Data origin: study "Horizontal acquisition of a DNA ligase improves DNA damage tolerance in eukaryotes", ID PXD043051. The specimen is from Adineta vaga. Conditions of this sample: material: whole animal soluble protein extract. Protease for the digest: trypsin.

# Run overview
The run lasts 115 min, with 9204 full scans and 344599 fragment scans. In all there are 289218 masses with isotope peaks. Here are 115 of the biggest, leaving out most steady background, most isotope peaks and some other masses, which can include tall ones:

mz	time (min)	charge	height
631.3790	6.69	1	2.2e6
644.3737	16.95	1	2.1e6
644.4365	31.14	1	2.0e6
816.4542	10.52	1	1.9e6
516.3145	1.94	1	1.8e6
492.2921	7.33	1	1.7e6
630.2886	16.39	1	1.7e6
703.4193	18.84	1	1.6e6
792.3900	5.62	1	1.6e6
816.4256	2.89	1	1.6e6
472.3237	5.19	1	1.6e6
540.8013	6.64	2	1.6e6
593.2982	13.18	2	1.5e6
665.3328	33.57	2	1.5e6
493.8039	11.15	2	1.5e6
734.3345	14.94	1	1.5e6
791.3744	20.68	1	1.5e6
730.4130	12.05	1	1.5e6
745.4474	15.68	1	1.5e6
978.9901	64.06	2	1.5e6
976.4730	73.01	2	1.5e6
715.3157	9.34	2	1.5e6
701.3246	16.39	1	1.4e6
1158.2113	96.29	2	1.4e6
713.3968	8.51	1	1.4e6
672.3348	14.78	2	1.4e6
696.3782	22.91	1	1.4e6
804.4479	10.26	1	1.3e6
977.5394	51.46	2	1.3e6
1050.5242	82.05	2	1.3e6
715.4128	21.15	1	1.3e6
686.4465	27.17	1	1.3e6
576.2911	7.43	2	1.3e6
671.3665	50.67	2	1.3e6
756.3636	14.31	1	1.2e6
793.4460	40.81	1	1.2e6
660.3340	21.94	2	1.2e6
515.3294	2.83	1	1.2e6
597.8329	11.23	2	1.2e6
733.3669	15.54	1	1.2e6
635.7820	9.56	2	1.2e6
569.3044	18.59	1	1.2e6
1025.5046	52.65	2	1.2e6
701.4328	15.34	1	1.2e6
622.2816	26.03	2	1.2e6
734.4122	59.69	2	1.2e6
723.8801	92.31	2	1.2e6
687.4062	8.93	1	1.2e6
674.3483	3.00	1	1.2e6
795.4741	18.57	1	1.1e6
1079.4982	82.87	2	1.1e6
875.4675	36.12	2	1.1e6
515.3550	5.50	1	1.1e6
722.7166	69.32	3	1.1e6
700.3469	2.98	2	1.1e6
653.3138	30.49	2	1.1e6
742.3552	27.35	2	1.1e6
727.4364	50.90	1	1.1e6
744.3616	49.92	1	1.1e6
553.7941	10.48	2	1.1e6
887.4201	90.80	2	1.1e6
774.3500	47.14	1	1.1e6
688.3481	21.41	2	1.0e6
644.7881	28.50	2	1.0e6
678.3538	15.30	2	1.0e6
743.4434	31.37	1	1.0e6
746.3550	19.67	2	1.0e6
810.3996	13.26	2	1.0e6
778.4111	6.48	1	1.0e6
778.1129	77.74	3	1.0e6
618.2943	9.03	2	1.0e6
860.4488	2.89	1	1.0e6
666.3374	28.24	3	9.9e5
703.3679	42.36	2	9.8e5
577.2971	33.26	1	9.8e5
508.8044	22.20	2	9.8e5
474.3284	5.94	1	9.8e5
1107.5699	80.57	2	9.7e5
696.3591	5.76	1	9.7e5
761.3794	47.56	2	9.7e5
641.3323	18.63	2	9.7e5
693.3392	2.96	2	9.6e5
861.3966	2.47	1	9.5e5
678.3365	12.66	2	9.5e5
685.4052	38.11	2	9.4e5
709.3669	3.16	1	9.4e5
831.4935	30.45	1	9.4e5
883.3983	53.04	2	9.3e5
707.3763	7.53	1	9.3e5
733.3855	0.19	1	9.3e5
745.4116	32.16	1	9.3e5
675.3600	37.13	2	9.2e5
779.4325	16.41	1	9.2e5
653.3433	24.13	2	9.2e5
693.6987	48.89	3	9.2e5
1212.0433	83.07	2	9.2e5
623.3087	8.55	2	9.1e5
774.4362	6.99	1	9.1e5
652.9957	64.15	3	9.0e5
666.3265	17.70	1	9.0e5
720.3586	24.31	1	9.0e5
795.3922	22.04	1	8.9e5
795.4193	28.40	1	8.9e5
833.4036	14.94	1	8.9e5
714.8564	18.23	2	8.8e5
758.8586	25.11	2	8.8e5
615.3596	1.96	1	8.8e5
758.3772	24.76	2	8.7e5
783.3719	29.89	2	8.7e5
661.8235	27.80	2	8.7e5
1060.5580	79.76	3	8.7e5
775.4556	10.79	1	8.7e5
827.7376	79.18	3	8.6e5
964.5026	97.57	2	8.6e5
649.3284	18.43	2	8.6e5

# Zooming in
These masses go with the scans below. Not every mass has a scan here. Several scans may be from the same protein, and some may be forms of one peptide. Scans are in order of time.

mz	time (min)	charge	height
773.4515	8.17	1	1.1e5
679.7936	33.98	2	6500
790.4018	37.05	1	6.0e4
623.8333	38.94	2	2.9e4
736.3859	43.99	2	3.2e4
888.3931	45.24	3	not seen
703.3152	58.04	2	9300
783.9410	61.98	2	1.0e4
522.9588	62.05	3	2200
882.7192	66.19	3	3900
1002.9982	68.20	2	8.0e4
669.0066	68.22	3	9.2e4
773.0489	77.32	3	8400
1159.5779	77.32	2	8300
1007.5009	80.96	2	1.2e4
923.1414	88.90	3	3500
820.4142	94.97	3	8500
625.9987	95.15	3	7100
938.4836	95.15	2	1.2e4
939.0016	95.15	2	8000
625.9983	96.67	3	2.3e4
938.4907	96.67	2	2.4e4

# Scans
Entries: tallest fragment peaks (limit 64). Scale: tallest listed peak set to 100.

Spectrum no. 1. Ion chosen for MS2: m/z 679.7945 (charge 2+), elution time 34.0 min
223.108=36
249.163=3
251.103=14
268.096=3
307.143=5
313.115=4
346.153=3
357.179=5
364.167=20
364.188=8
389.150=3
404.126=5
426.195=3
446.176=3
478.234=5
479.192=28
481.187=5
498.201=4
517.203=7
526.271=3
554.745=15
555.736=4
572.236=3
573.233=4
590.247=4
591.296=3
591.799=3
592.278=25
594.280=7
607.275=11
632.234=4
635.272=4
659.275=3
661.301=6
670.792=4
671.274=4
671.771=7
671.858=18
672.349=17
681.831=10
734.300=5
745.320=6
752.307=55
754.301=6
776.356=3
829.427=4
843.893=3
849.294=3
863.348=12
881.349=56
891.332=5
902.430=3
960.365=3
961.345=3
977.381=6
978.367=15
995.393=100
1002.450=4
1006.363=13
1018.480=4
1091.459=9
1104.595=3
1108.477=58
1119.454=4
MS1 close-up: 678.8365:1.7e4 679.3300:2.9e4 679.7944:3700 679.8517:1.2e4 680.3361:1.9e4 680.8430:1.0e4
Assignment: SYINEC[Carbamidomethyl]LDGC[Carbamidomethyl]K
Certainty: almost certain
Source protein: Uncharacterized protein (EDS130_LOCUS29158, A0A815BYP0, Adineta ricciae)
Interpreted peaks:
995.393  y8+
1108.477  y9+
881.349  y7+
752.307  y6+
223.108  a2+
479.192  y4+
592.278  y5+
364.167  y3+
554.745  y9++
978.367  y8-NH3+
251.103  b2+
607.275  b5+
1091.459  y9-NH3+
364.188  b3+
977.381  y8-H2O+
734.300  y6-H2O+
357.179  int INE
404.126  int NEC[Carbamidomethyl]
478.234  b4+
307.143  y2+
670.792  precursor-H2O++
671.274  precursor-NH3++
590.247  b5-NH3+
498.201  y8++
346.153  y3-H2O+
389.150  int C[Carbamidomethyl]LD

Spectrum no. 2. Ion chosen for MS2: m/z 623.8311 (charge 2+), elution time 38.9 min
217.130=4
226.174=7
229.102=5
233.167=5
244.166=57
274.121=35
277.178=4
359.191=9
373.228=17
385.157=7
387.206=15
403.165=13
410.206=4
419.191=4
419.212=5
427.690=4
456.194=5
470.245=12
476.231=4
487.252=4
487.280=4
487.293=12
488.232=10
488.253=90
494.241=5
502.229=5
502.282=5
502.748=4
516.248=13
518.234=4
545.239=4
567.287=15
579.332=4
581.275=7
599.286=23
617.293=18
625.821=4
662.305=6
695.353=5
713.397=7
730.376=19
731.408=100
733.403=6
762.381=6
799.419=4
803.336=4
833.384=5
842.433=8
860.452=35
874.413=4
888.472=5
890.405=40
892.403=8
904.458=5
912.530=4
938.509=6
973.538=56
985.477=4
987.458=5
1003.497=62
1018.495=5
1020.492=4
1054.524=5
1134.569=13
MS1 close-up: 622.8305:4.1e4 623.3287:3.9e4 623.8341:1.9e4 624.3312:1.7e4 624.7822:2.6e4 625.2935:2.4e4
Assignment: IC[Carbamidomethyl]LEPFKDPK
Certainty: almost certain
Source protein: Uncharacterized protein (EDS130_LOCUS29158, A0A815BYP0, Adineta ricciae)
Interpreted peaks:
731.408  y6+
488.253  a4+
1003.497  b8+
244.166  y2+
973.538  y8+
860.452  y7+
274.121  b2+
387.206  b3+
567.287  y9++
403.165  int C[Carbamidomethyl]LE
516.248  b4+
487.293  y4+
359.191  y3+
842.433  y7-H2O+
713.397  y6-H2O+
385.157  int C[Carbamidomethyl]LE-H2O
888.472  b7+
487.280  y8++
985.477  b8-H2O+
487.252  int LEPF

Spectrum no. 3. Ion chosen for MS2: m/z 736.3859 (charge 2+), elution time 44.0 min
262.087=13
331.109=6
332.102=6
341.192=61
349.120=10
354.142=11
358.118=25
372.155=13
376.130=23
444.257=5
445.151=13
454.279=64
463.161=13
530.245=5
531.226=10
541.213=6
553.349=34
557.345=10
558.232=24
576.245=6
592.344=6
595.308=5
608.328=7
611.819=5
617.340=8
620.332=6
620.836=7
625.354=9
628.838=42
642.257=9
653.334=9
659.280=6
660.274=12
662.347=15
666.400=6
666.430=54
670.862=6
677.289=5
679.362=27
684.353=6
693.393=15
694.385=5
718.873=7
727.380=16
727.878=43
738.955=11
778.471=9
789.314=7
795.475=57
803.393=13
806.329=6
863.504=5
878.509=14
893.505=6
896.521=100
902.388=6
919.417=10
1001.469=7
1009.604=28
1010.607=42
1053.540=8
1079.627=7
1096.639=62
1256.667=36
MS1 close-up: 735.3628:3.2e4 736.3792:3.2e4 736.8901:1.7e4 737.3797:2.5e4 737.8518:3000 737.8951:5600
Assignment: NTC[Carbamidomethyl]SLTELVIHGK
Certainty: almost certain
Source protein: a variant or close relative of Uncharacterized protein (EDS130_LOCUS29158, A0A815BYP0, Adineta ricciae)
Interpreted peaks:
896.521  y8+
454.279  y4+
1096.639  y10+
341.192  y3+
795.475  y7+
666.430  y6+
727.878  precursor-NH3++
628.838  y11++
1256.667  y11+
553.349  y5+
1009.604  y9+
679.362  y12++
358.118  b3-H2O+
558.232  b5-H2O+
376.130  b3+
727.380  precursor-H2O++
878.509  y8-H2O+
262.087  int TC[Carbamidomethyl]
463.161  b4+
445.151  b4-H2O+
660.274  b6-NH3+
349.120  int TC[Carbamidomethyl]S
919.417  b8+
620.836  y11-NH3++ isotope
789.314  b7-NH3+
1001.469  b9-NH3+
806.329  b7+
331.109  int TC[Carbamidomethyl]S-H2O
902.388  b8-NH3+
576.245  b5+
620.332  y11-NH3++
659.280  b6-H2O+
677.289  b6+

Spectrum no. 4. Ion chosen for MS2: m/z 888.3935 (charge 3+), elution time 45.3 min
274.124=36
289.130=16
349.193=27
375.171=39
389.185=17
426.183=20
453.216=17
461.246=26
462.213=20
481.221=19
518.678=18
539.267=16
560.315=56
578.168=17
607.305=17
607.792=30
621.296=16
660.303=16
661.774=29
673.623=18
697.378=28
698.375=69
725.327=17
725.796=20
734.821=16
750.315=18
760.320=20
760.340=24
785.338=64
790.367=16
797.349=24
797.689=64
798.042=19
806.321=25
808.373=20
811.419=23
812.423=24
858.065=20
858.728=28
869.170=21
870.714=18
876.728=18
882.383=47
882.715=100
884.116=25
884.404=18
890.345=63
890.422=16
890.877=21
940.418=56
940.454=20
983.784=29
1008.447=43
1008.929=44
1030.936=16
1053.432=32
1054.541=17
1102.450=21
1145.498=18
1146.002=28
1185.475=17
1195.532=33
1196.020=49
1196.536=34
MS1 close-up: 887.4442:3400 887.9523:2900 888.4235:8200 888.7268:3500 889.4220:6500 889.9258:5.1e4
Assignment: C[Carbamidomethyl]LTC[Carbamidomethyl]LHTFC[Carbamidomethyl]EQC[Carbamidomethyl]IENHVSAQR
Certainty: almost certain
Source protein: Uncharacterized protein (EDS130_LOCUS29158, A0A815BYP0, Adineta ricciae)
Interpreted peaks:
882.715  precursor-NH3+++
785.338  b6+
560.315  y5+
882.383  precursor-H2O+++
1008.447  y16++
375.171  b3+
274.124  b2+
1196.536  y10-NH3+
1195.532  y19++
661.774  b10++
1146.002  b18++ isotope
697.378  y6+
349.193  y6++
461.246  y4+
812.423  y7+ isotope
811.419  y7+
462.213  y8-NH3++
940.454  y8+
725.796  b11++
1145.498  b18++
578.168  int C[Carbamidomethyl]EQC[Carbamidomethyl]

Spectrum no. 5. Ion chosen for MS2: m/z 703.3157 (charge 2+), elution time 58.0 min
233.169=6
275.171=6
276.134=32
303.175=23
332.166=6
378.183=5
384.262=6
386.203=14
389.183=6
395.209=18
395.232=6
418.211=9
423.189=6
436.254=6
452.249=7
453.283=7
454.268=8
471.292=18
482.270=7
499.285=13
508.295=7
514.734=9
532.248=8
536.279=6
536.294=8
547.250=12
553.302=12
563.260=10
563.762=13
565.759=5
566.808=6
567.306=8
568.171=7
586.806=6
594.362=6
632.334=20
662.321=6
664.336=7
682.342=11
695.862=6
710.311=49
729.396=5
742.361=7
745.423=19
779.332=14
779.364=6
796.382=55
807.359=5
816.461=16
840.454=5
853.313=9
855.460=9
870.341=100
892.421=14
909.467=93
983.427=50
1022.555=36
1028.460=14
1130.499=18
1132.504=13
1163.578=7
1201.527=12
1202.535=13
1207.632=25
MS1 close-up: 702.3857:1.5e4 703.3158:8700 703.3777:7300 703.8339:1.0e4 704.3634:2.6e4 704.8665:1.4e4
Assignment: GFAFIC[Carbamidomethyl]YEDQR
Certainty: almost certain
Source protein: RRM domain-containing protein (XAT740_LOCUS10987, A0A814DQJ0, Adineta ricciae)
Interpreted peaks:
870.341  y6+
983.427  y7+
710.311  y5+
276.134  b3+
303.175  y2+
1130.499  y8+
1202.535  y9+ isotope
1201.527  y9+
547.250  y4+
418.211  y3+
853.313  y6-NH3+
536.294  b5+
508.295  a5+
568.171  int C[Carbamidomethyl]YED
565.759  y8++

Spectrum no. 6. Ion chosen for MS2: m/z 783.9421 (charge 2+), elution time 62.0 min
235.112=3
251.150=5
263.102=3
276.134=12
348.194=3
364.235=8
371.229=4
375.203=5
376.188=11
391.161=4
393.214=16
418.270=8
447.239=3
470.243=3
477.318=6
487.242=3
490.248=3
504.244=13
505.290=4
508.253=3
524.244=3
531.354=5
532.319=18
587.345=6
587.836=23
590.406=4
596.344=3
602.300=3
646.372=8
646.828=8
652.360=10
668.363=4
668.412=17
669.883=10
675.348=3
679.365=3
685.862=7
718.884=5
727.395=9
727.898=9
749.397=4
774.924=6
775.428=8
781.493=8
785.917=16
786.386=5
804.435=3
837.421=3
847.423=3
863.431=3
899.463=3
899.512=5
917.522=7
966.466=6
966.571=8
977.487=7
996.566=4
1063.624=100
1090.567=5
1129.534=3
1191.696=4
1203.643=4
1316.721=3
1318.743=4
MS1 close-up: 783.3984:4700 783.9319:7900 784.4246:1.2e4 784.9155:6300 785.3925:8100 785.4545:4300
Assignment: LDFQPGQLHLGTLK
Certainty: almost certain
Source protein: Uncharacterized protein (EDS130_LOCUS29158, A0A815BYP0, Adineta ricciae)
Interpreted peaks:
1063.624  y10+
587.836  y11-NH3++
532.319  y10++
668.412  y6+
504.244  b4+
276.134  int FQ
376.188  b3+
669.883  y12++
727.898  y13++ isotope
727.395  y13++
418.270  y4+
775.428  precursor-NH3++
646.372  int PGQLHL
966.571  y9+
781.493  y7+
364.235  int LHL
587.345  y11-H2O++
774.924  precursor-H2O++
251.150  int LH
786.386  b7+
531.354  y5+
718.884  y13-NH3++
1191.696  y11+
391.161  int DFQ
596.344  y11++
899.463  b8+
348.194  a3+
263.102  int DF

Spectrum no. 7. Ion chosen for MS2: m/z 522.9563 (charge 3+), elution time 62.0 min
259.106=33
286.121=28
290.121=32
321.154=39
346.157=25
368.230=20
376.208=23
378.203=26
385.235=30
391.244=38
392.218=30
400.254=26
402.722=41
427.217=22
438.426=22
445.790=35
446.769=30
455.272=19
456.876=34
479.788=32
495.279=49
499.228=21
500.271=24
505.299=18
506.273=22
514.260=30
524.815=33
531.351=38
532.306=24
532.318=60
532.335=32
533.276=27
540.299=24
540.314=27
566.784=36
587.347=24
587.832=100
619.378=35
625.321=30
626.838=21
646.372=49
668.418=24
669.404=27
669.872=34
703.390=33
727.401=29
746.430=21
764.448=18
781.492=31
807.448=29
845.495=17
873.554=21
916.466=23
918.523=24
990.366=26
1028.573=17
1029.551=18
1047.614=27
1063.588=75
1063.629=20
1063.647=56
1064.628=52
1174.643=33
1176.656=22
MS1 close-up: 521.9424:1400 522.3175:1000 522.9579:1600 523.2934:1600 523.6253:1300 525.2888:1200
Same neutral mass as scan 6, at another charge and at about the same time. The peaks in common include that scan's y5+, y6+, y7+, y10+, y10++, y12++ and y13++.
Assignment: LDFQPGQLHLGTLK
Certainty: highly likely
Source protein: Uncharacterized protein (EDS130_LOCUS29158, A0A815BYP0, Adineta ricciae)
Interpreted peaks:
587.832  y11-NH3++
532.318  y10++
646.372  int PGQLHL
531.351  y5+
391.244  y7++
566.784  b10-NH3++
669.872  y12++
1174.643  y11-NH3+
781.492  y7+
446.769  y8-NH3++
727.401  y13++
400.254  y4-H2O+
668.418  y6+
587.347  y11-H2O++
1063.629  y10+
455.272  y8++

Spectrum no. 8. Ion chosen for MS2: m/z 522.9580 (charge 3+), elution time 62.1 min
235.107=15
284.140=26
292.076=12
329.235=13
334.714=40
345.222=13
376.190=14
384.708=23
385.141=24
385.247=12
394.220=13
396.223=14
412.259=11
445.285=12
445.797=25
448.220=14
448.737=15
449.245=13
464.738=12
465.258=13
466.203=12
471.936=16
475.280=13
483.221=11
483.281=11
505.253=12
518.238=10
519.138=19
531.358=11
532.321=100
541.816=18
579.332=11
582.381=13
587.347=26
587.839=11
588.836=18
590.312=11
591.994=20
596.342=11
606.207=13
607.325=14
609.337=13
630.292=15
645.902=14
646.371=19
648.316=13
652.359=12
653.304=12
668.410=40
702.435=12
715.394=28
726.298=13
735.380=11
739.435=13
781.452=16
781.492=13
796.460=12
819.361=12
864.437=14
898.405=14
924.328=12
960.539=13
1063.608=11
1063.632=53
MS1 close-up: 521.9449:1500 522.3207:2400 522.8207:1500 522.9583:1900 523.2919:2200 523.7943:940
Same precursor as scan 7 and at about the same time. The peaks in common include scan 7's y5+, y6+, y7+, y10+ and y10++.
Assignment: LDFQPGQLHLGTLK
Certainty: highly likely
Source protein: Uncharacterized protein (EDS130_LOCUS29158, A0A815BYP0, Adineta ricciae)
Interpreted peaks:
532.321  y10++
1063.632  y10+
334.714  y6++
668.410  y6+
587.347  y11-H2O++
646.371  int PGQLHL
376.190  b3+
475.280  y9-NH3++
781.492  y7+
385.247  int LGTL
531.358  y5+
587.839  y11-NH3++
596.342  y11++

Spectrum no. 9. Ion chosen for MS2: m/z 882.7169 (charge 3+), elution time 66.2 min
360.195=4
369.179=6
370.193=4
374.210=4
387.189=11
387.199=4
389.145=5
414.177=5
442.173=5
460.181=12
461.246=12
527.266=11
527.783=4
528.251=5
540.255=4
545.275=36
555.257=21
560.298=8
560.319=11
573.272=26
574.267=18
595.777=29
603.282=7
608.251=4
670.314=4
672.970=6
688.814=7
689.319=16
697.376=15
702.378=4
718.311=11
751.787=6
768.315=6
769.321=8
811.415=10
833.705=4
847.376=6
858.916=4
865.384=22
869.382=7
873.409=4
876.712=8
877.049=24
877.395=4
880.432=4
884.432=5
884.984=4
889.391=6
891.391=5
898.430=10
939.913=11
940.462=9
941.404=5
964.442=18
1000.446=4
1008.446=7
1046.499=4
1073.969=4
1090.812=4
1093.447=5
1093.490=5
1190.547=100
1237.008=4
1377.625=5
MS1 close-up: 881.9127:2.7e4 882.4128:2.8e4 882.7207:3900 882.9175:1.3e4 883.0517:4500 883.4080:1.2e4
Relative to scan 4, this peptide measures about 17.03 Da lighter. Recurring here: scan 4's y4+, y5+, y6+, y7+, y8+ and y16++. Moved by the same mass: scan 4's b6+ to 768.315.
Assignment: C[Pyro-carbamidomethyl]LTC[Carbamidomethyl]LHTFC[Carbamidomethyl]EQC[Carbamidomethyl]IENHVSAQR
Certainty: more likely than not
Source protein: Uncharacterized protein (EDS130_LOCUS29158, A0A815BYP0, Adineta ricciae), if the peptide is right
Interpreted peaks:
877.049  precursor-NH3+++
697.376  y6+
461.246  y4+
560.319  y5+
527.266  y9++
939.913  y15++
811.415  y7+
940.462  y8+
876.712  precursor-H2O+++
1008.446  y16++
889.391  y14++
768.315  b6+
1093.447  b17++
374.210  y3+

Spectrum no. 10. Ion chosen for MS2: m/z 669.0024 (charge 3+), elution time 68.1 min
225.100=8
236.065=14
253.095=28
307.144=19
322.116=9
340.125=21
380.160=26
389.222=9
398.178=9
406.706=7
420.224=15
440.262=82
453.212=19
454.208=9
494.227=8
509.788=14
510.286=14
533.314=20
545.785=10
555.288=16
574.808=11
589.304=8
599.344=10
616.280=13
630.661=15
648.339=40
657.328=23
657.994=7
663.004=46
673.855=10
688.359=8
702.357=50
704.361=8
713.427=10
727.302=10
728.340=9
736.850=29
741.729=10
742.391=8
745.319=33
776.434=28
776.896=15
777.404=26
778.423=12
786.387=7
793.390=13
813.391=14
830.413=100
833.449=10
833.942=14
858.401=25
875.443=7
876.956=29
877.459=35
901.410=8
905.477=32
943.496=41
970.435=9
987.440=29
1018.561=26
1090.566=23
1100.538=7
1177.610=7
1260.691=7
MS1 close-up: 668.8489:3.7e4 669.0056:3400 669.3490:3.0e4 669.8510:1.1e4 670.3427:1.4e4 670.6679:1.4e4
Assignment: DHSIYELEIEKDILC[Carbamidomethyl]K
Certainty: almost certain
Source protein: Uncharacterized protein (EDS130_LOCUS29158, A0A815BYP0, Adineta ricciae)
Interpreted peaks:
663.004  precursor-H2O+++
648.339  y5+
877.459  y14++ isotope
745.319  b6+
905.477  y7+
987.440  b8+
736.850  b12++
876.956  y14++
776.434  y6+
253.095  b2+
777.404  y12++ isotope
1018.561  y8+
858.401  b7+
340.125  b3+
533.314  y4+
307.144  y2+
453.212  b4+
420.224  y3+
776.896  y12++
630.661  y15+++
510.286  y8++ isotope
509.788  y8++
793.390  b13++
616.280  b5+
727.302  b6-H2O+
833.449  y13++
322.116  b3-H2O+
728.340  b12-NH3++
225.100  a2+
494.227  b8++
1260.691  y10+
1100.538  b9+

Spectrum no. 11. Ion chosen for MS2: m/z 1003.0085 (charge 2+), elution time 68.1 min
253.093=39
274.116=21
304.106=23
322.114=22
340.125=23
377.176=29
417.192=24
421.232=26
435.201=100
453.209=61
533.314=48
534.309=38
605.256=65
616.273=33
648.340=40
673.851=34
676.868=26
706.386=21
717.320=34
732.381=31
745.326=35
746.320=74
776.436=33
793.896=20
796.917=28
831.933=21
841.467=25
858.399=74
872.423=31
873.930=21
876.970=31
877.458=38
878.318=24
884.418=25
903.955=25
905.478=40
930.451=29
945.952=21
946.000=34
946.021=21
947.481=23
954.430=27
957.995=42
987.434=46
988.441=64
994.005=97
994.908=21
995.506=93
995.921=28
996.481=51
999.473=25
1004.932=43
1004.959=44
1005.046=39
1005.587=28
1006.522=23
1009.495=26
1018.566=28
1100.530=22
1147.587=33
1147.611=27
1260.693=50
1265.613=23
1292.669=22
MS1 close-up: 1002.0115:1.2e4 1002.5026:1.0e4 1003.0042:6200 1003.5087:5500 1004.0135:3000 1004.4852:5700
Same neutral mass as scan 10, at another charge and at about the same time. Recurring here: that scan's b9+, y4+, y5+, y6+, y7+, y8+, y10+ and y14++.
Assignment: DHSIYELEIEKDILC[Carbamidomethyl]K
Certainty: almost certain
Source protein: Uncharacterized protein (EDS130_LOCUS29158, A0A815BYP0, Adineta ricciae)
Interpreted peaks:
435.201  b4-H2O+
994.005  precursor-H2O++
858.399  b7+
453.209  b4+
1260.693  y10+
533.314  y4+
987.434  b8+
648.340  y5+
905.478  y7+
253.093  b2+
745.326  b6+
717.320  a6+
616.273  b5+
776.436  y6+
876.970  y14++
1018.566  y8+
1147.611  y9+
340.125  b3+
322.114  b3-H2O+
1100.530  b9+

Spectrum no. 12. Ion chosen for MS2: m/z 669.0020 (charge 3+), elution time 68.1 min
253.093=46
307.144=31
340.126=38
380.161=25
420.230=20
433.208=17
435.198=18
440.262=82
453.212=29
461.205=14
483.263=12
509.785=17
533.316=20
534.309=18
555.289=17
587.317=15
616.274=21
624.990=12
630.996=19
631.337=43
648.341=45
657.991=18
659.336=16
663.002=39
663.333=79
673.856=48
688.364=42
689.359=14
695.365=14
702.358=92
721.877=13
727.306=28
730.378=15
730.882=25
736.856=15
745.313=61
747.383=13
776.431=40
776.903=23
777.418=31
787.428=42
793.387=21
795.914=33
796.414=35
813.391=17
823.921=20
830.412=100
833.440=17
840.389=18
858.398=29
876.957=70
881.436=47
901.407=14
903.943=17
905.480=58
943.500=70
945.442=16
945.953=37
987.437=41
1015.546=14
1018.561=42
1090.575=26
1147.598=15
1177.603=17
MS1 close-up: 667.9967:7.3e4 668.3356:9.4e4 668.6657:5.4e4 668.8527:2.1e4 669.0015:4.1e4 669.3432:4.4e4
Same precursor as scan 10 and at about the same time. Shared peaks include that scan's y5+, y6+, y7+, y8+, y8++, y12++, y13++ and y14++.
Assignment: DHSIYELEIEKDILC[Carbamidomethyl]K
Certainty: almost certain
Source protein: Uncharacterized protein (EDS130_LOCUS29158, A0A815BYP0, Adineta ricciae)
Interpreted peaks:
663.333  precursor-NH3+++
876.957  y14++
745.313  b6+
905.480  y7+
253.093  b2+
648.341  y5+
1018.561  y8+
987.437  b8+
776.431  y6+
663.002  precursor-H2O+++
340.126  b3+
307.144  y2+
858.398  b7+
453.212  b4+
727.306  b6-H2O+
776.903  y12++
793.387  b13++
616.274  b5+
533.316  y4+
420.230  y3+
840.389  b7-H2O+
435.198  b4-H2O+
833.440  y13++
509.785  y8++
1147.598  y9+
736.856  b12++
695.365  y11++

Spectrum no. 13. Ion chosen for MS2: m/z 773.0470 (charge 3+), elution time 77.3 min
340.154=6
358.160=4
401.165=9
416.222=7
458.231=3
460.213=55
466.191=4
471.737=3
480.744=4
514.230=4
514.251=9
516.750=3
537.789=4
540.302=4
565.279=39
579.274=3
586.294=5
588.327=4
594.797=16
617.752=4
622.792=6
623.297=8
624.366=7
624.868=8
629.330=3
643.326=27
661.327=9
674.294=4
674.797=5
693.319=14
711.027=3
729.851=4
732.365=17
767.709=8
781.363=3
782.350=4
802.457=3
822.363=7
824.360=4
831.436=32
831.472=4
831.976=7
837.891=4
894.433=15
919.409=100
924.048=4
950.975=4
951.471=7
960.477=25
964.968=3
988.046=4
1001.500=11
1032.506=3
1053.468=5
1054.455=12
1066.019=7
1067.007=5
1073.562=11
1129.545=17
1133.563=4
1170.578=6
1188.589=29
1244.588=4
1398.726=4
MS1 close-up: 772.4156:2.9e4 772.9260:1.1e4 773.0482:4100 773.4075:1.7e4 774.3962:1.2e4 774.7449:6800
Assignment: FRELDAVELDPLPENIC[Carbamidomethyl]MR
Certainty: almost certain
Source protein: Uncharacterized protein (EDS130_LOCUS29158, A0A815BYP0, Adineta ricciae)
Interpreted peaks:
919.409  y7+
460.213  y7++
565.279  y9++
831.436  b7+
1188.589  b10+
643.326  b11++
960.477  b8+
732.365  b6+
1129.545  y9+
594.797  b10++
693.319  y5+
1073.562  b9+
661.327  b5+
623.297  y10++ isotope
822.363  y6+
416.222  b7++
622.792  y10++
1170.578  b10-H2O+
586.294  b10-NH3++
358.160  int ELD
480.744  b8++
1244.588  y10+
466.191  y3+
1398.726  b12+
516.750  y8++
1032.506  y8+
471.737  b8-H2O++
579.274  y4+

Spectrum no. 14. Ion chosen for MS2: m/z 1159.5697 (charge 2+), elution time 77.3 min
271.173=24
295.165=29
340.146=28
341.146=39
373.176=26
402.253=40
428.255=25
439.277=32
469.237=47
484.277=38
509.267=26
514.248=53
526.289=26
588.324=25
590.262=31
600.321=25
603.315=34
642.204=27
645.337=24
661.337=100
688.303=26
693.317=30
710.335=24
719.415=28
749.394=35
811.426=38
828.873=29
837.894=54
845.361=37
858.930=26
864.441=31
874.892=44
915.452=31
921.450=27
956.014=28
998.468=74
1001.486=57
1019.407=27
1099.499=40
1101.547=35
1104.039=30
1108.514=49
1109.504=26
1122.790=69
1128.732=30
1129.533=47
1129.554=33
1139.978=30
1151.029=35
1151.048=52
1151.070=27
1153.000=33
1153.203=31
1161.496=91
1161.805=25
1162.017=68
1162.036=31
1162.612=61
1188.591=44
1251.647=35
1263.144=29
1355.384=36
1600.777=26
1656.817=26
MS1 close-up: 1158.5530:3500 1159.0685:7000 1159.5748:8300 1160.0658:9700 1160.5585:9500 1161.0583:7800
Assignment: FRELDAVELDPLPENIC[Carbamidomethyl]MR at M+1
Certainty: about even
Source protein: Uncharacterized protein (EDS130_LOCUS29158, A0A815BYP0, Adineta ricciae), if the peptide is right
Interpreted peaks:
661.337  b5+
998.468  y17-H2O++
1188.591  b10+
1129.554  y9+
693.317  y5+
1656.817  y14+

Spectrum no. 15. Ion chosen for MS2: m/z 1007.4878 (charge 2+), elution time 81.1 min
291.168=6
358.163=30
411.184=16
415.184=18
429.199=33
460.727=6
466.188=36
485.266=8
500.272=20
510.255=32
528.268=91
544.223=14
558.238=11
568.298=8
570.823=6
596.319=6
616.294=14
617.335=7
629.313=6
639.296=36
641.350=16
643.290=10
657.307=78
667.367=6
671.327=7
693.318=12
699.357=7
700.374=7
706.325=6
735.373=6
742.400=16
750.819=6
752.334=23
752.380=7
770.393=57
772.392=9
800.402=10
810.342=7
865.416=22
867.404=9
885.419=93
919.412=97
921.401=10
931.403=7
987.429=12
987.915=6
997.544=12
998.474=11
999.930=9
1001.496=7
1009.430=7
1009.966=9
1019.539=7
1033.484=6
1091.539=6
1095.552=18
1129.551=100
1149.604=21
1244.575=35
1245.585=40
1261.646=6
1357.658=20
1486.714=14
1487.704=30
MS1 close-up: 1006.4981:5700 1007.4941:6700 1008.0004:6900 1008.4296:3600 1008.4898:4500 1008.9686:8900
Compared with scan 13, this peptide measures about 303.16 Da lighter. The peaks in common include that scan's y3+, y5+, y7+, y9+ and y10+. Moved by the same mass: scan 13's b5+ to 358.163 (b3+ here), b6+ to 429.199 (b4+ here), b7+ to 528.268 (b5+ here), b8+ to 657.307 (b6+ here), b9+ to 770.393 (b7+ here).
Assignment: ELDAVELDPLPENIC[Carbamidomethyl]MR
Certainty: almost certain
Source protein: Uncharacterized protein (EDS130_LOCUS29158, A0A815BYP0, Adineta ricciae)
Interpreted peaks:
1129.551  y9+
919.412  y7+
885.419  b8+
528.268  b5+
657.307  b6+
770.393  b7+
1245.585  y10+ isotope
639.296  b6-H2O+
466.188  y3+
1244.575  y10+
429.199  b4+
510.255  b5-H2O+
358.163  b3+
500.272  a5+
1357.658  y11+
415.184  int DAVE
1095.552  b10+
742.400  a7+
411.184  b4-H2O+
1486.714  y12+
693.318  y5+
998.474  precursor-H2O++
867.404  b8-H2O+
752.380  b7-H2O+
629.313  a6+

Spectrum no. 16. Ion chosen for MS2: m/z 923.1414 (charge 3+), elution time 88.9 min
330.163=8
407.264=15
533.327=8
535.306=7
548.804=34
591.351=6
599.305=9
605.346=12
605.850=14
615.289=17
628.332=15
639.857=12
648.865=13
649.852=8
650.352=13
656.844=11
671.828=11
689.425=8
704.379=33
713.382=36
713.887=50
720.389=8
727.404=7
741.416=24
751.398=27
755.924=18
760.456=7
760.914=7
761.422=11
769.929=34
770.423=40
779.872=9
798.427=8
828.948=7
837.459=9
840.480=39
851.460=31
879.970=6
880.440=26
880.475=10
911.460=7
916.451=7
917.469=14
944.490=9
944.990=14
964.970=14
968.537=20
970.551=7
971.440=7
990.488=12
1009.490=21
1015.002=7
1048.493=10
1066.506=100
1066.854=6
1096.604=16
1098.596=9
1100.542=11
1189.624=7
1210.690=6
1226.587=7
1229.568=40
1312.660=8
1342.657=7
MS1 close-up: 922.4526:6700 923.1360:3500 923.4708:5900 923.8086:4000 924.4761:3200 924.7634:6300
Assignment: IKEQELVQQISELYGEETNEFIK
Certainty: almost certain
Source protein: Uncharacterized protein (EDS130_LOCUS29158, A0A815BYP0, Adineta ricciae)
Interpreted peaks:
1066.506  y9+
713.887  b12++ isotope
1229.568  y10+
840.480  b7+
713.382  b12++
548.804  b9++
769.929  b13++
704.379  b12-H2O++
851.460  b14++
751.398  y6+
880.440  y7+
741.416  b6+
1009.490  y8+
968.537  b8+
615.289  y10++
1096.604  b9+
628.332  b5+
407.264  y3+
944.990  b16++ isotope
917.469  precursor-NH3+++
605.850  b10++ isotope
650.352  y5+
648.865  b11++
605.346  b10++
639.857  b11-H2O++
671.828  y11++
761.422  b13-NH3++
880.475  b15++ isotope
1048.493  y9-H2O+
944.490  b16++
779.872  y13++
1342.657  y11+
760.914  b13-H2O++
879.970  b15++

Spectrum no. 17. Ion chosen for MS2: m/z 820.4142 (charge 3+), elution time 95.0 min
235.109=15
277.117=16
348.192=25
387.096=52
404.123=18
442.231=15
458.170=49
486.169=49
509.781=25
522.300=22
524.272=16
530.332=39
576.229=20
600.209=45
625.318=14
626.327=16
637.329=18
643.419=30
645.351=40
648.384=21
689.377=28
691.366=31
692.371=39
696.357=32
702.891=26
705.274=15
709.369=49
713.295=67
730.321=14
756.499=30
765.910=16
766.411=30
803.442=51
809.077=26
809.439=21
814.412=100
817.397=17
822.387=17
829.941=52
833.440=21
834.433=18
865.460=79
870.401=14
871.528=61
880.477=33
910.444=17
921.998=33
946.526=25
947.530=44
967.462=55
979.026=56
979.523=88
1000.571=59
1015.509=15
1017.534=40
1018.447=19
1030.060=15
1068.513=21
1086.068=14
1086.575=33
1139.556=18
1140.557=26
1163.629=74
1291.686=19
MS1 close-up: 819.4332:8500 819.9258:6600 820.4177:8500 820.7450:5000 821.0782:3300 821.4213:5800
Assignment: RC[Carbamidomethyl]DANIAQIEASIHALATTFEK
Certainty: almost certain
Source protein: a variant or close relative of Uncharacterized protein (EDS130_LOCUS29158, A0A815BYP0, Adineta ricciae)
Interpreted peaks:
814.412  precursor-H2O+++
979.523  y18++ isotope
865.460  y16++
713.295  b6-NH3+
979.026  y18++
829.941  y15++
709.369  y13++
1017.534  y9+
880.477  y8+
921.998  y17++
696.357  y6+
809.439  y7+
817.397  b15-NH3++
765.910  y14++
524.272  y4+
442.231  int AQIE
625.318  y5+
730.321  b6+
Another precursor seems to contribute: SFLQYEDILELIR, 2+, precursor 819.94. Ions: b2+ 235.109, b3+ 348.192, y4+ 530.332, y6+ 756.499, y7+ 871.528, y8+ 1000.571, y9+ 1163.629, y10+ 1291.686

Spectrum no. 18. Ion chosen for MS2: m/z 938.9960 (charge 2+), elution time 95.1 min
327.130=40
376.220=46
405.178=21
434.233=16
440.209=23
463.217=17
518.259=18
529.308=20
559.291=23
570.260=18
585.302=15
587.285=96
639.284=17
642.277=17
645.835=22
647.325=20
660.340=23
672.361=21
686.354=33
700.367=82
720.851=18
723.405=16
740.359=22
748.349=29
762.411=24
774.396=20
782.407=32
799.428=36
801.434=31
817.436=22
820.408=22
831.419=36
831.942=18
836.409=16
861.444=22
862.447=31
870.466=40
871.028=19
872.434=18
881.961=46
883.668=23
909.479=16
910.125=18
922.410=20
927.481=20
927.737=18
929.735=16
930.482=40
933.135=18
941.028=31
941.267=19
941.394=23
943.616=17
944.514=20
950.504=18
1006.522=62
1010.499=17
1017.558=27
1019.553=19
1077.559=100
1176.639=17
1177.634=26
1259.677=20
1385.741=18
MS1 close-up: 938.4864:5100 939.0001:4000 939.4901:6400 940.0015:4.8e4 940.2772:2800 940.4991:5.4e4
Assignment: LPDNFLVAGLSEMITQK at M+1
Certainty: almost certain
Source protein: a variant or close relative of Uncharacterized protein (EDS130_LOCUS29158, A0A815BYP0, Adineta ricciae)
Interpreted peaks:
1077.559  y10+
587.285  b5+
700.367  b6+
1006.522  y9+
376.220  y3+
881.961  y16++
870.466  b8+
327.130  int PDN
799.428  b7+
686.354  int PDNFLV
782.407  b7-NH3+
1177.634  y11+ isotope
440.209  b4+
559.291  a5+
927.481  b9+
570.260  b5-NH3+
1176.639  y11+
836.409  y7+
909.479  b9-H2O+

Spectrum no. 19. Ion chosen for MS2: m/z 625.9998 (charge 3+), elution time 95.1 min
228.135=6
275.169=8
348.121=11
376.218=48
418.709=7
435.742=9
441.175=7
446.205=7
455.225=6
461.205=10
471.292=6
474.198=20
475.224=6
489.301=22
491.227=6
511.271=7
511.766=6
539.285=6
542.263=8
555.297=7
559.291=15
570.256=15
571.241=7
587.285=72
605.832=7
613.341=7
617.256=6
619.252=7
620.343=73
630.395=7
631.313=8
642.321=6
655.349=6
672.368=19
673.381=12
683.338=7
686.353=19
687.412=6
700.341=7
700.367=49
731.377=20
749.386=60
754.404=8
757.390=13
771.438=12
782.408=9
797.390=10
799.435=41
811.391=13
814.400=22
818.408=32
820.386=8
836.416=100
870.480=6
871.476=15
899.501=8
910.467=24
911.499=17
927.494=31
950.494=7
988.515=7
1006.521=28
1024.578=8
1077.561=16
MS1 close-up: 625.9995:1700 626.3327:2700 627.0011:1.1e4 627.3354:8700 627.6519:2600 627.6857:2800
Assignment: LPDNFLVAGLSEMITQK
Certainty: almost certain
Source protein: a variant or close relative of Uncharacterized protein (EDS130_LOCUS29158, A0A815BYP0, Adineta ricciae)
Interpreted peaks:
836.416  y7+
620.343  y5+
587.285  b5+
749.386  y6+
700.367  b6+
376.218  y3+
799.435  b7+
818.408  y7-H2O+
927.494  b9+
1006.521  y9+
910.467  b9-NH3+
489.301  y4+
731.377  y6-H2O+
474.198  int PDNF
672.368  a6+
686.353  int PDNFLV
1077.561  y10+
570.256  b5-NH3+
559.291  a5+
771.438  a7+
348.121  int SEM
461.205  int LSEM
782.408  b7-NH3+
899.501  a9+
275.169  y2+
683.338  b6-NH3+
988.515  y9-H2O+
418.709  y7++
471.292  y4-H2O+
539.285  y10++
228.135  int VAG
475.224  int EMIT
870.480  b8+

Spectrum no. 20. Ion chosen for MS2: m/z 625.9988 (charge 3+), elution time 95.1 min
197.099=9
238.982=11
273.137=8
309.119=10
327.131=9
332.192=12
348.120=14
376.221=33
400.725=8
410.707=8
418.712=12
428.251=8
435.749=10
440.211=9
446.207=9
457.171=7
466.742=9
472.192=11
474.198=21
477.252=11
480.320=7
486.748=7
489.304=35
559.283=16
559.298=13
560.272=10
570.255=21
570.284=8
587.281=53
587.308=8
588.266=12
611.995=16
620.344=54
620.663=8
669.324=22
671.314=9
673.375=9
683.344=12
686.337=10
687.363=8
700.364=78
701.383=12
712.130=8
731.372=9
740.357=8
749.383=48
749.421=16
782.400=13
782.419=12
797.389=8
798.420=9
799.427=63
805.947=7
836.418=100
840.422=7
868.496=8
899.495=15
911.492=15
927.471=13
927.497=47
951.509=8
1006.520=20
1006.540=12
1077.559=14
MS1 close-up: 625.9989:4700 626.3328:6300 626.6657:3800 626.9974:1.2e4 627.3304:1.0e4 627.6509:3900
The same precursor as scan 19 and at about the same time. The peaks in common include scan 19's y3+, y4+, y5+, y6+, y7+, y7++, y9+ and y10+.
Assignment: LPDNFLVAGLSEMITQK
Certainty: almost certain
Source protein: a variant or close relative of Uncharacterized protein (EDS130_LOCUS29158, A0A815BYP0, Adineta ricciae)
Interpreted peaks:
836.418  y7+
700.364  b6+
799.427  b7+
620.344  y5+
587.281  b5+
749.383  y6+
927.497  b9+
489.304  y4+
376.221  y3+
474.198  int PDNF
570.255  b5-NH3+
1006.520  y9+
559.283  a5+
899.495  a9+
348.120  int SEM
1077.559  y10+
782.400  b7-NH3+
683.344  b6-NH3+
418.712  y7++
731.372  y6-H2O+
440.211  b4+
327.131  int PDN
466.742  y8-NH3++

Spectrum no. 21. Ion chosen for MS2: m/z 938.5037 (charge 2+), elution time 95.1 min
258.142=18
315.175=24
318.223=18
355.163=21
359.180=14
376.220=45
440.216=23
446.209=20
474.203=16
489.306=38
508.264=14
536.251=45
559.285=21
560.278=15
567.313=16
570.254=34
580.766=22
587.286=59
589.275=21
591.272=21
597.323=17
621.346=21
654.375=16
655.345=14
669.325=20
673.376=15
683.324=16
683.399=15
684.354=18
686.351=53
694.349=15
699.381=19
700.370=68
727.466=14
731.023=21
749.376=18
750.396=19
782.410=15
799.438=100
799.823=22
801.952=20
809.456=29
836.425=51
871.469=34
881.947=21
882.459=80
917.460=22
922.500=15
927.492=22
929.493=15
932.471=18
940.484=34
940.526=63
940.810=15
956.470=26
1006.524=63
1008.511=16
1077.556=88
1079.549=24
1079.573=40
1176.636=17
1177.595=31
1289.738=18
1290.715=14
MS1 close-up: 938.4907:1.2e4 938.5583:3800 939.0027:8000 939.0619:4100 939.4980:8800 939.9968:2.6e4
Same neutral mass as scan 19, in a different charge state and at about the same time. Shared peaks include that scan's b7+, b9+, y3+, y4+, y6+, y7+, y9+ and y10+.
Assignment: LPDNFLVAGLSEMITQK
Certainty: almost certain
Source protein: a variant or close relative of Uncharacterized protein (EDS130_LOCUS29158, A0A815BYP0, Adineta ricciae)
Interpreted peaks:
799.438  b7+
1077.556  y10+
700.370  b6+
1006.524  y9+
587.286  b5+
686.351  int PDNFLV
836.425  y7+
376.220  y3+
489.306  y4+
570.254  b5-NH3+
440.216  b4+
927.492  b9+
881.947  y16++
932.471  y8-NH3+
258.142  y2-NH3+
1289.738  y12+
749.376  y6+
1176.636  y11+
474.203  int PDNF
782.410  b7-NH3+
929.493  precursor-H2O++

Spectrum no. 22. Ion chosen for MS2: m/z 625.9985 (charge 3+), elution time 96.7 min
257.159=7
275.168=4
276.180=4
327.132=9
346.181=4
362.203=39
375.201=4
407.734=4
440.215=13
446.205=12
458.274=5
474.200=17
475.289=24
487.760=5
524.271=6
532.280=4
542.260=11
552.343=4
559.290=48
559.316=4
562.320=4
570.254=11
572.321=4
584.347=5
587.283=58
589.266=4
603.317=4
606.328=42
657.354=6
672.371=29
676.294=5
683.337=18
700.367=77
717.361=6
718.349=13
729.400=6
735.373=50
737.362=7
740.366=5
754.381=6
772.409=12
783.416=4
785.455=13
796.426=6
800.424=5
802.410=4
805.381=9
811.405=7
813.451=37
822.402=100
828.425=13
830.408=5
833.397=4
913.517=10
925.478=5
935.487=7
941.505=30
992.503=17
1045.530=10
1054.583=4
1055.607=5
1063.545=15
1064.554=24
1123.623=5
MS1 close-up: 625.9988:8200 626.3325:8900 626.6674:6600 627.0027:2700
Assignment: LPDNFLIAGLSEMISQK
Certainty: almost certain
Source protein: Uncharacterized protein (EDS130_LOCUS29158, A0A815BYP0, Adineta ricciae)
Interpreted peaks:
822.402  y7+
700.367  b6+
587.283  b5+
735.373  y6+
559.290  a5+
606.328  y5+
362.203  y3+
813.451  b7+
941.505  b9+
672.371  a6+
475.289  y4+
683.337  b6-NH3+
474.200  int PDNF
992.503  y9+
1063.545  y10+
718.349  y6-NH3+
785.455  a7+
440.215  b4+
570.254  b5-NH3+
913.517  a9+
1045.530  y10-H2O+
327.132  int PDN
805.381  y7-NH3+
257.159  y2-H2O+
935.487  y8+
717.361  y6-H2O+
796.426  b7-NH3+
1123.623  b11-H2O+
375.201  int NFL
275.168  y2+
532.280  y10++

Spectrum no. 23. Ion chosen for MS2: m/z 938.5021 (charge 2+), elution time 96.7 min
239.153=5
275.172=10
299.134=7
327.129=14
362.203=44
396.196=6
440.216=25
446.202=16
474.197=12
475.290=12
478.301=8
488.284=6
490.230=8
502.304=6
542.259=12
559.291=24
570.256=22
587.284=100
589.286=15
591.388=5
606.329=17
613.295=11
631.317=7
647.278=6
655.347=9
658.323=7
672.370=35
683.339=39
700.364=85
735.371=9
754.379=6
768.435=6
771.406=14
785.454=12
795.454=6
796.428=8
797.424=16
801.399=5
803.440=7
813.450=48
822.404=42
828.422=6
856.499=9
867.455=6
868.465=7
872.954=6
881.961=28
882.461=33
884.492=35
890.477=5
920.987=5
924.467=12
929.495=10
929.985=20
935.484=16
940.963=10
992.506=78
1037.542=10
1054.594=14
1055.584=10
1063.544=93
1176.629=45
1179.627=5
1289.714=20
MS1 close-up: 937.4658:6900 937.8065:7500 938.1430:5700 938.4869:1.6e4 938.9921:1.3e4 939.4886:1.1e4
The same neutral mass as scan 22, at another charge and at about the same time. The peaks in common include scan 22's y3+, y4+, y5+, y6+, y7+, y8+, y9+ and y10+.
Assignment: LPDNFLIAGLSEMISQK
Certainty: almost certain
Source protein: Uncharacterized protein (EDS130_LOCUS29158, A0A815BYP0, Adineta ricciae)
Interpreted peaks:
587.284  b5+
1063.544  y10+
700.364  b6+
992.506  y9+
813.450  b7+
1176.629  y11+
362.203  y3+
822.404  y7+
683.339  b6-NH3+
672.370  a6+
884.492  b8+
882.461  y16++ isotope
881.961  y16++
440.216  b4+
559.291  a5+
570.256  b5-NH3+
1289.714  y12+
929.985  precursor-NH3++
606.329  y5+
935.484  y8+
327.129  int PDN
1054.594  b10+
474.197  int PDNF
785.454  a7+
475.290  y4+
275.172  y2+
929.495  precursor-H2O++
856.499  a8+
735.371  y6+
796.428  b7-NH3+
490.230  int DNFL
868.465  b8-NH3+ isotope
867.455  b8-NH3+
872.954  y16-H2O++
488.284  int NFLI

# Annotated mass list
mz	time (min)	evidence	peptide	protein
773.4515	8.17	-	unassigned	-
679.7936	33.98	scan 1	SYINEC[Carbamidomethyl]LDGC[Carbamidomethyl]K	Uncharacterized protein (A0A815BYP0)
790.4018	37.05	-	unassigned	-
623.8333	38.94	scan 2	IC[Carbamidomethyl]LEPFKDPK	Uncharacterized protein (A0A815BYP0)
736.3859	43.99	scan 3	NTC[Carbamidomethyl]SLTELVIHGK	a variant or close relative of Uncharacterized protein (A0A815BYP0)
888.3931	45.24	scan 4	C[Carbamidomethyl]LTC[Carbamidomethyl]LHTFC[Carbamidomethyl]EQC[Carbamidomethyl]IENHVSAQR	Uncharacterized protein (A0A815BYP0)
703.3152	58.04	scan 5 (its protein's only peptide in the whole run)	GFAFIC[Carbamidomethyl]YEDQR	RRM domain-containing protein (A0A814DQJ0) (rests on one peptide)
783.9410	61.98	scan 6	LDFQPGQLHLGTLK	Uncharacterized protein (A0A815BYP0)
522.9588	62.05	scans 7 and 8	LDFQPGQLHLGTLK	Uncharacterized protein (A0A815BYP0)
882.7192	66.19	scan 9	C[Pyro-carbamidomethyl]LTC[Carbamidomethyl]LHTFC[Carbamidomethyl]EQC[Carbamidomethyl]IENHVSAQR (uncertain)	Uncharacterized protein (A0A815BYP0), if the peptide is right
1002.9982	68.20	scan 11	DHSIYELEIEKDILC[Carbamidomethyl]K	Uncharacterized protein (A0A815BYP0)
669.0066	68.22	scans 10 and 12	DHSIYELEIEKDILC[Carbamidomethyl]K	Uncharacterized protein (A0A815BYP0)
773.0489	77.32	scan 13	FRELDAVELDPLPENIC[Carbamidomethyl]MR	Uncharacterized protein (A0A815BYP0)
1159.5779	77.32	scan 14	FRELDAVELDPLPENIC[Carbamidomethyl]MR at M+1 (uncertain)	Uncharacterized protein (A0A815BYP0), if the peptide is right
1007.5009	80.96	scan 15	ELDAVELDPLPENIC[Carbamidomethyl]MR	Uncharacterized protein (A0A815BYP0)
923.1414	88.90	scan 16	IKEQELVQQISELYGEETNEFIK	Uncharacterized protein (A0A815BYP0)
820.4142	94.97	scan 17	RC[Carbamidomethyl]DANIAQIEASIHALATTFEK	a variant or close relative of Uncharacterized protein (A0A815BYP0)
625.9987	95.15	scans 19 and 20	LPDNFLVAGLSEMITQK	a variant or close relative of Uncharacterized protein (A0A815BYP0)
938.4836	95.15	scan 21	LPDNFLVAGLSEMITQK	a variant or close relative of Uncharacterized protein (A0A815BYP0)
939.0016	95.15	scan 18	LPDNFLVAGLSEMITQK at M+1	a variant or close relative of Uncharacterized protein (A0A815BYP0)
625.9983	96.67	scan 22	LPDNFLIAGLSEMISQK	Uncharacterized protein (A0A815BYP0)
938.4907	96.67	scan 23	LPDNFLIAGLSEMISQK	Uncharacterized protein (A0A815BYP0)

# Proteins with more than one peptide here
- Scans 1, 2, 3, 4, 6, 7, 8, 10, 11, 12, 13, 15, 16, 17, 18, 19, 20, 21, 22 and 23: 12 peptides of Uncharacterized protein (EDS130_LOCUS29158, A0A815BYP0, Adineta ricciae) or of its close relatives. Scans 9 and 14 may belong here too.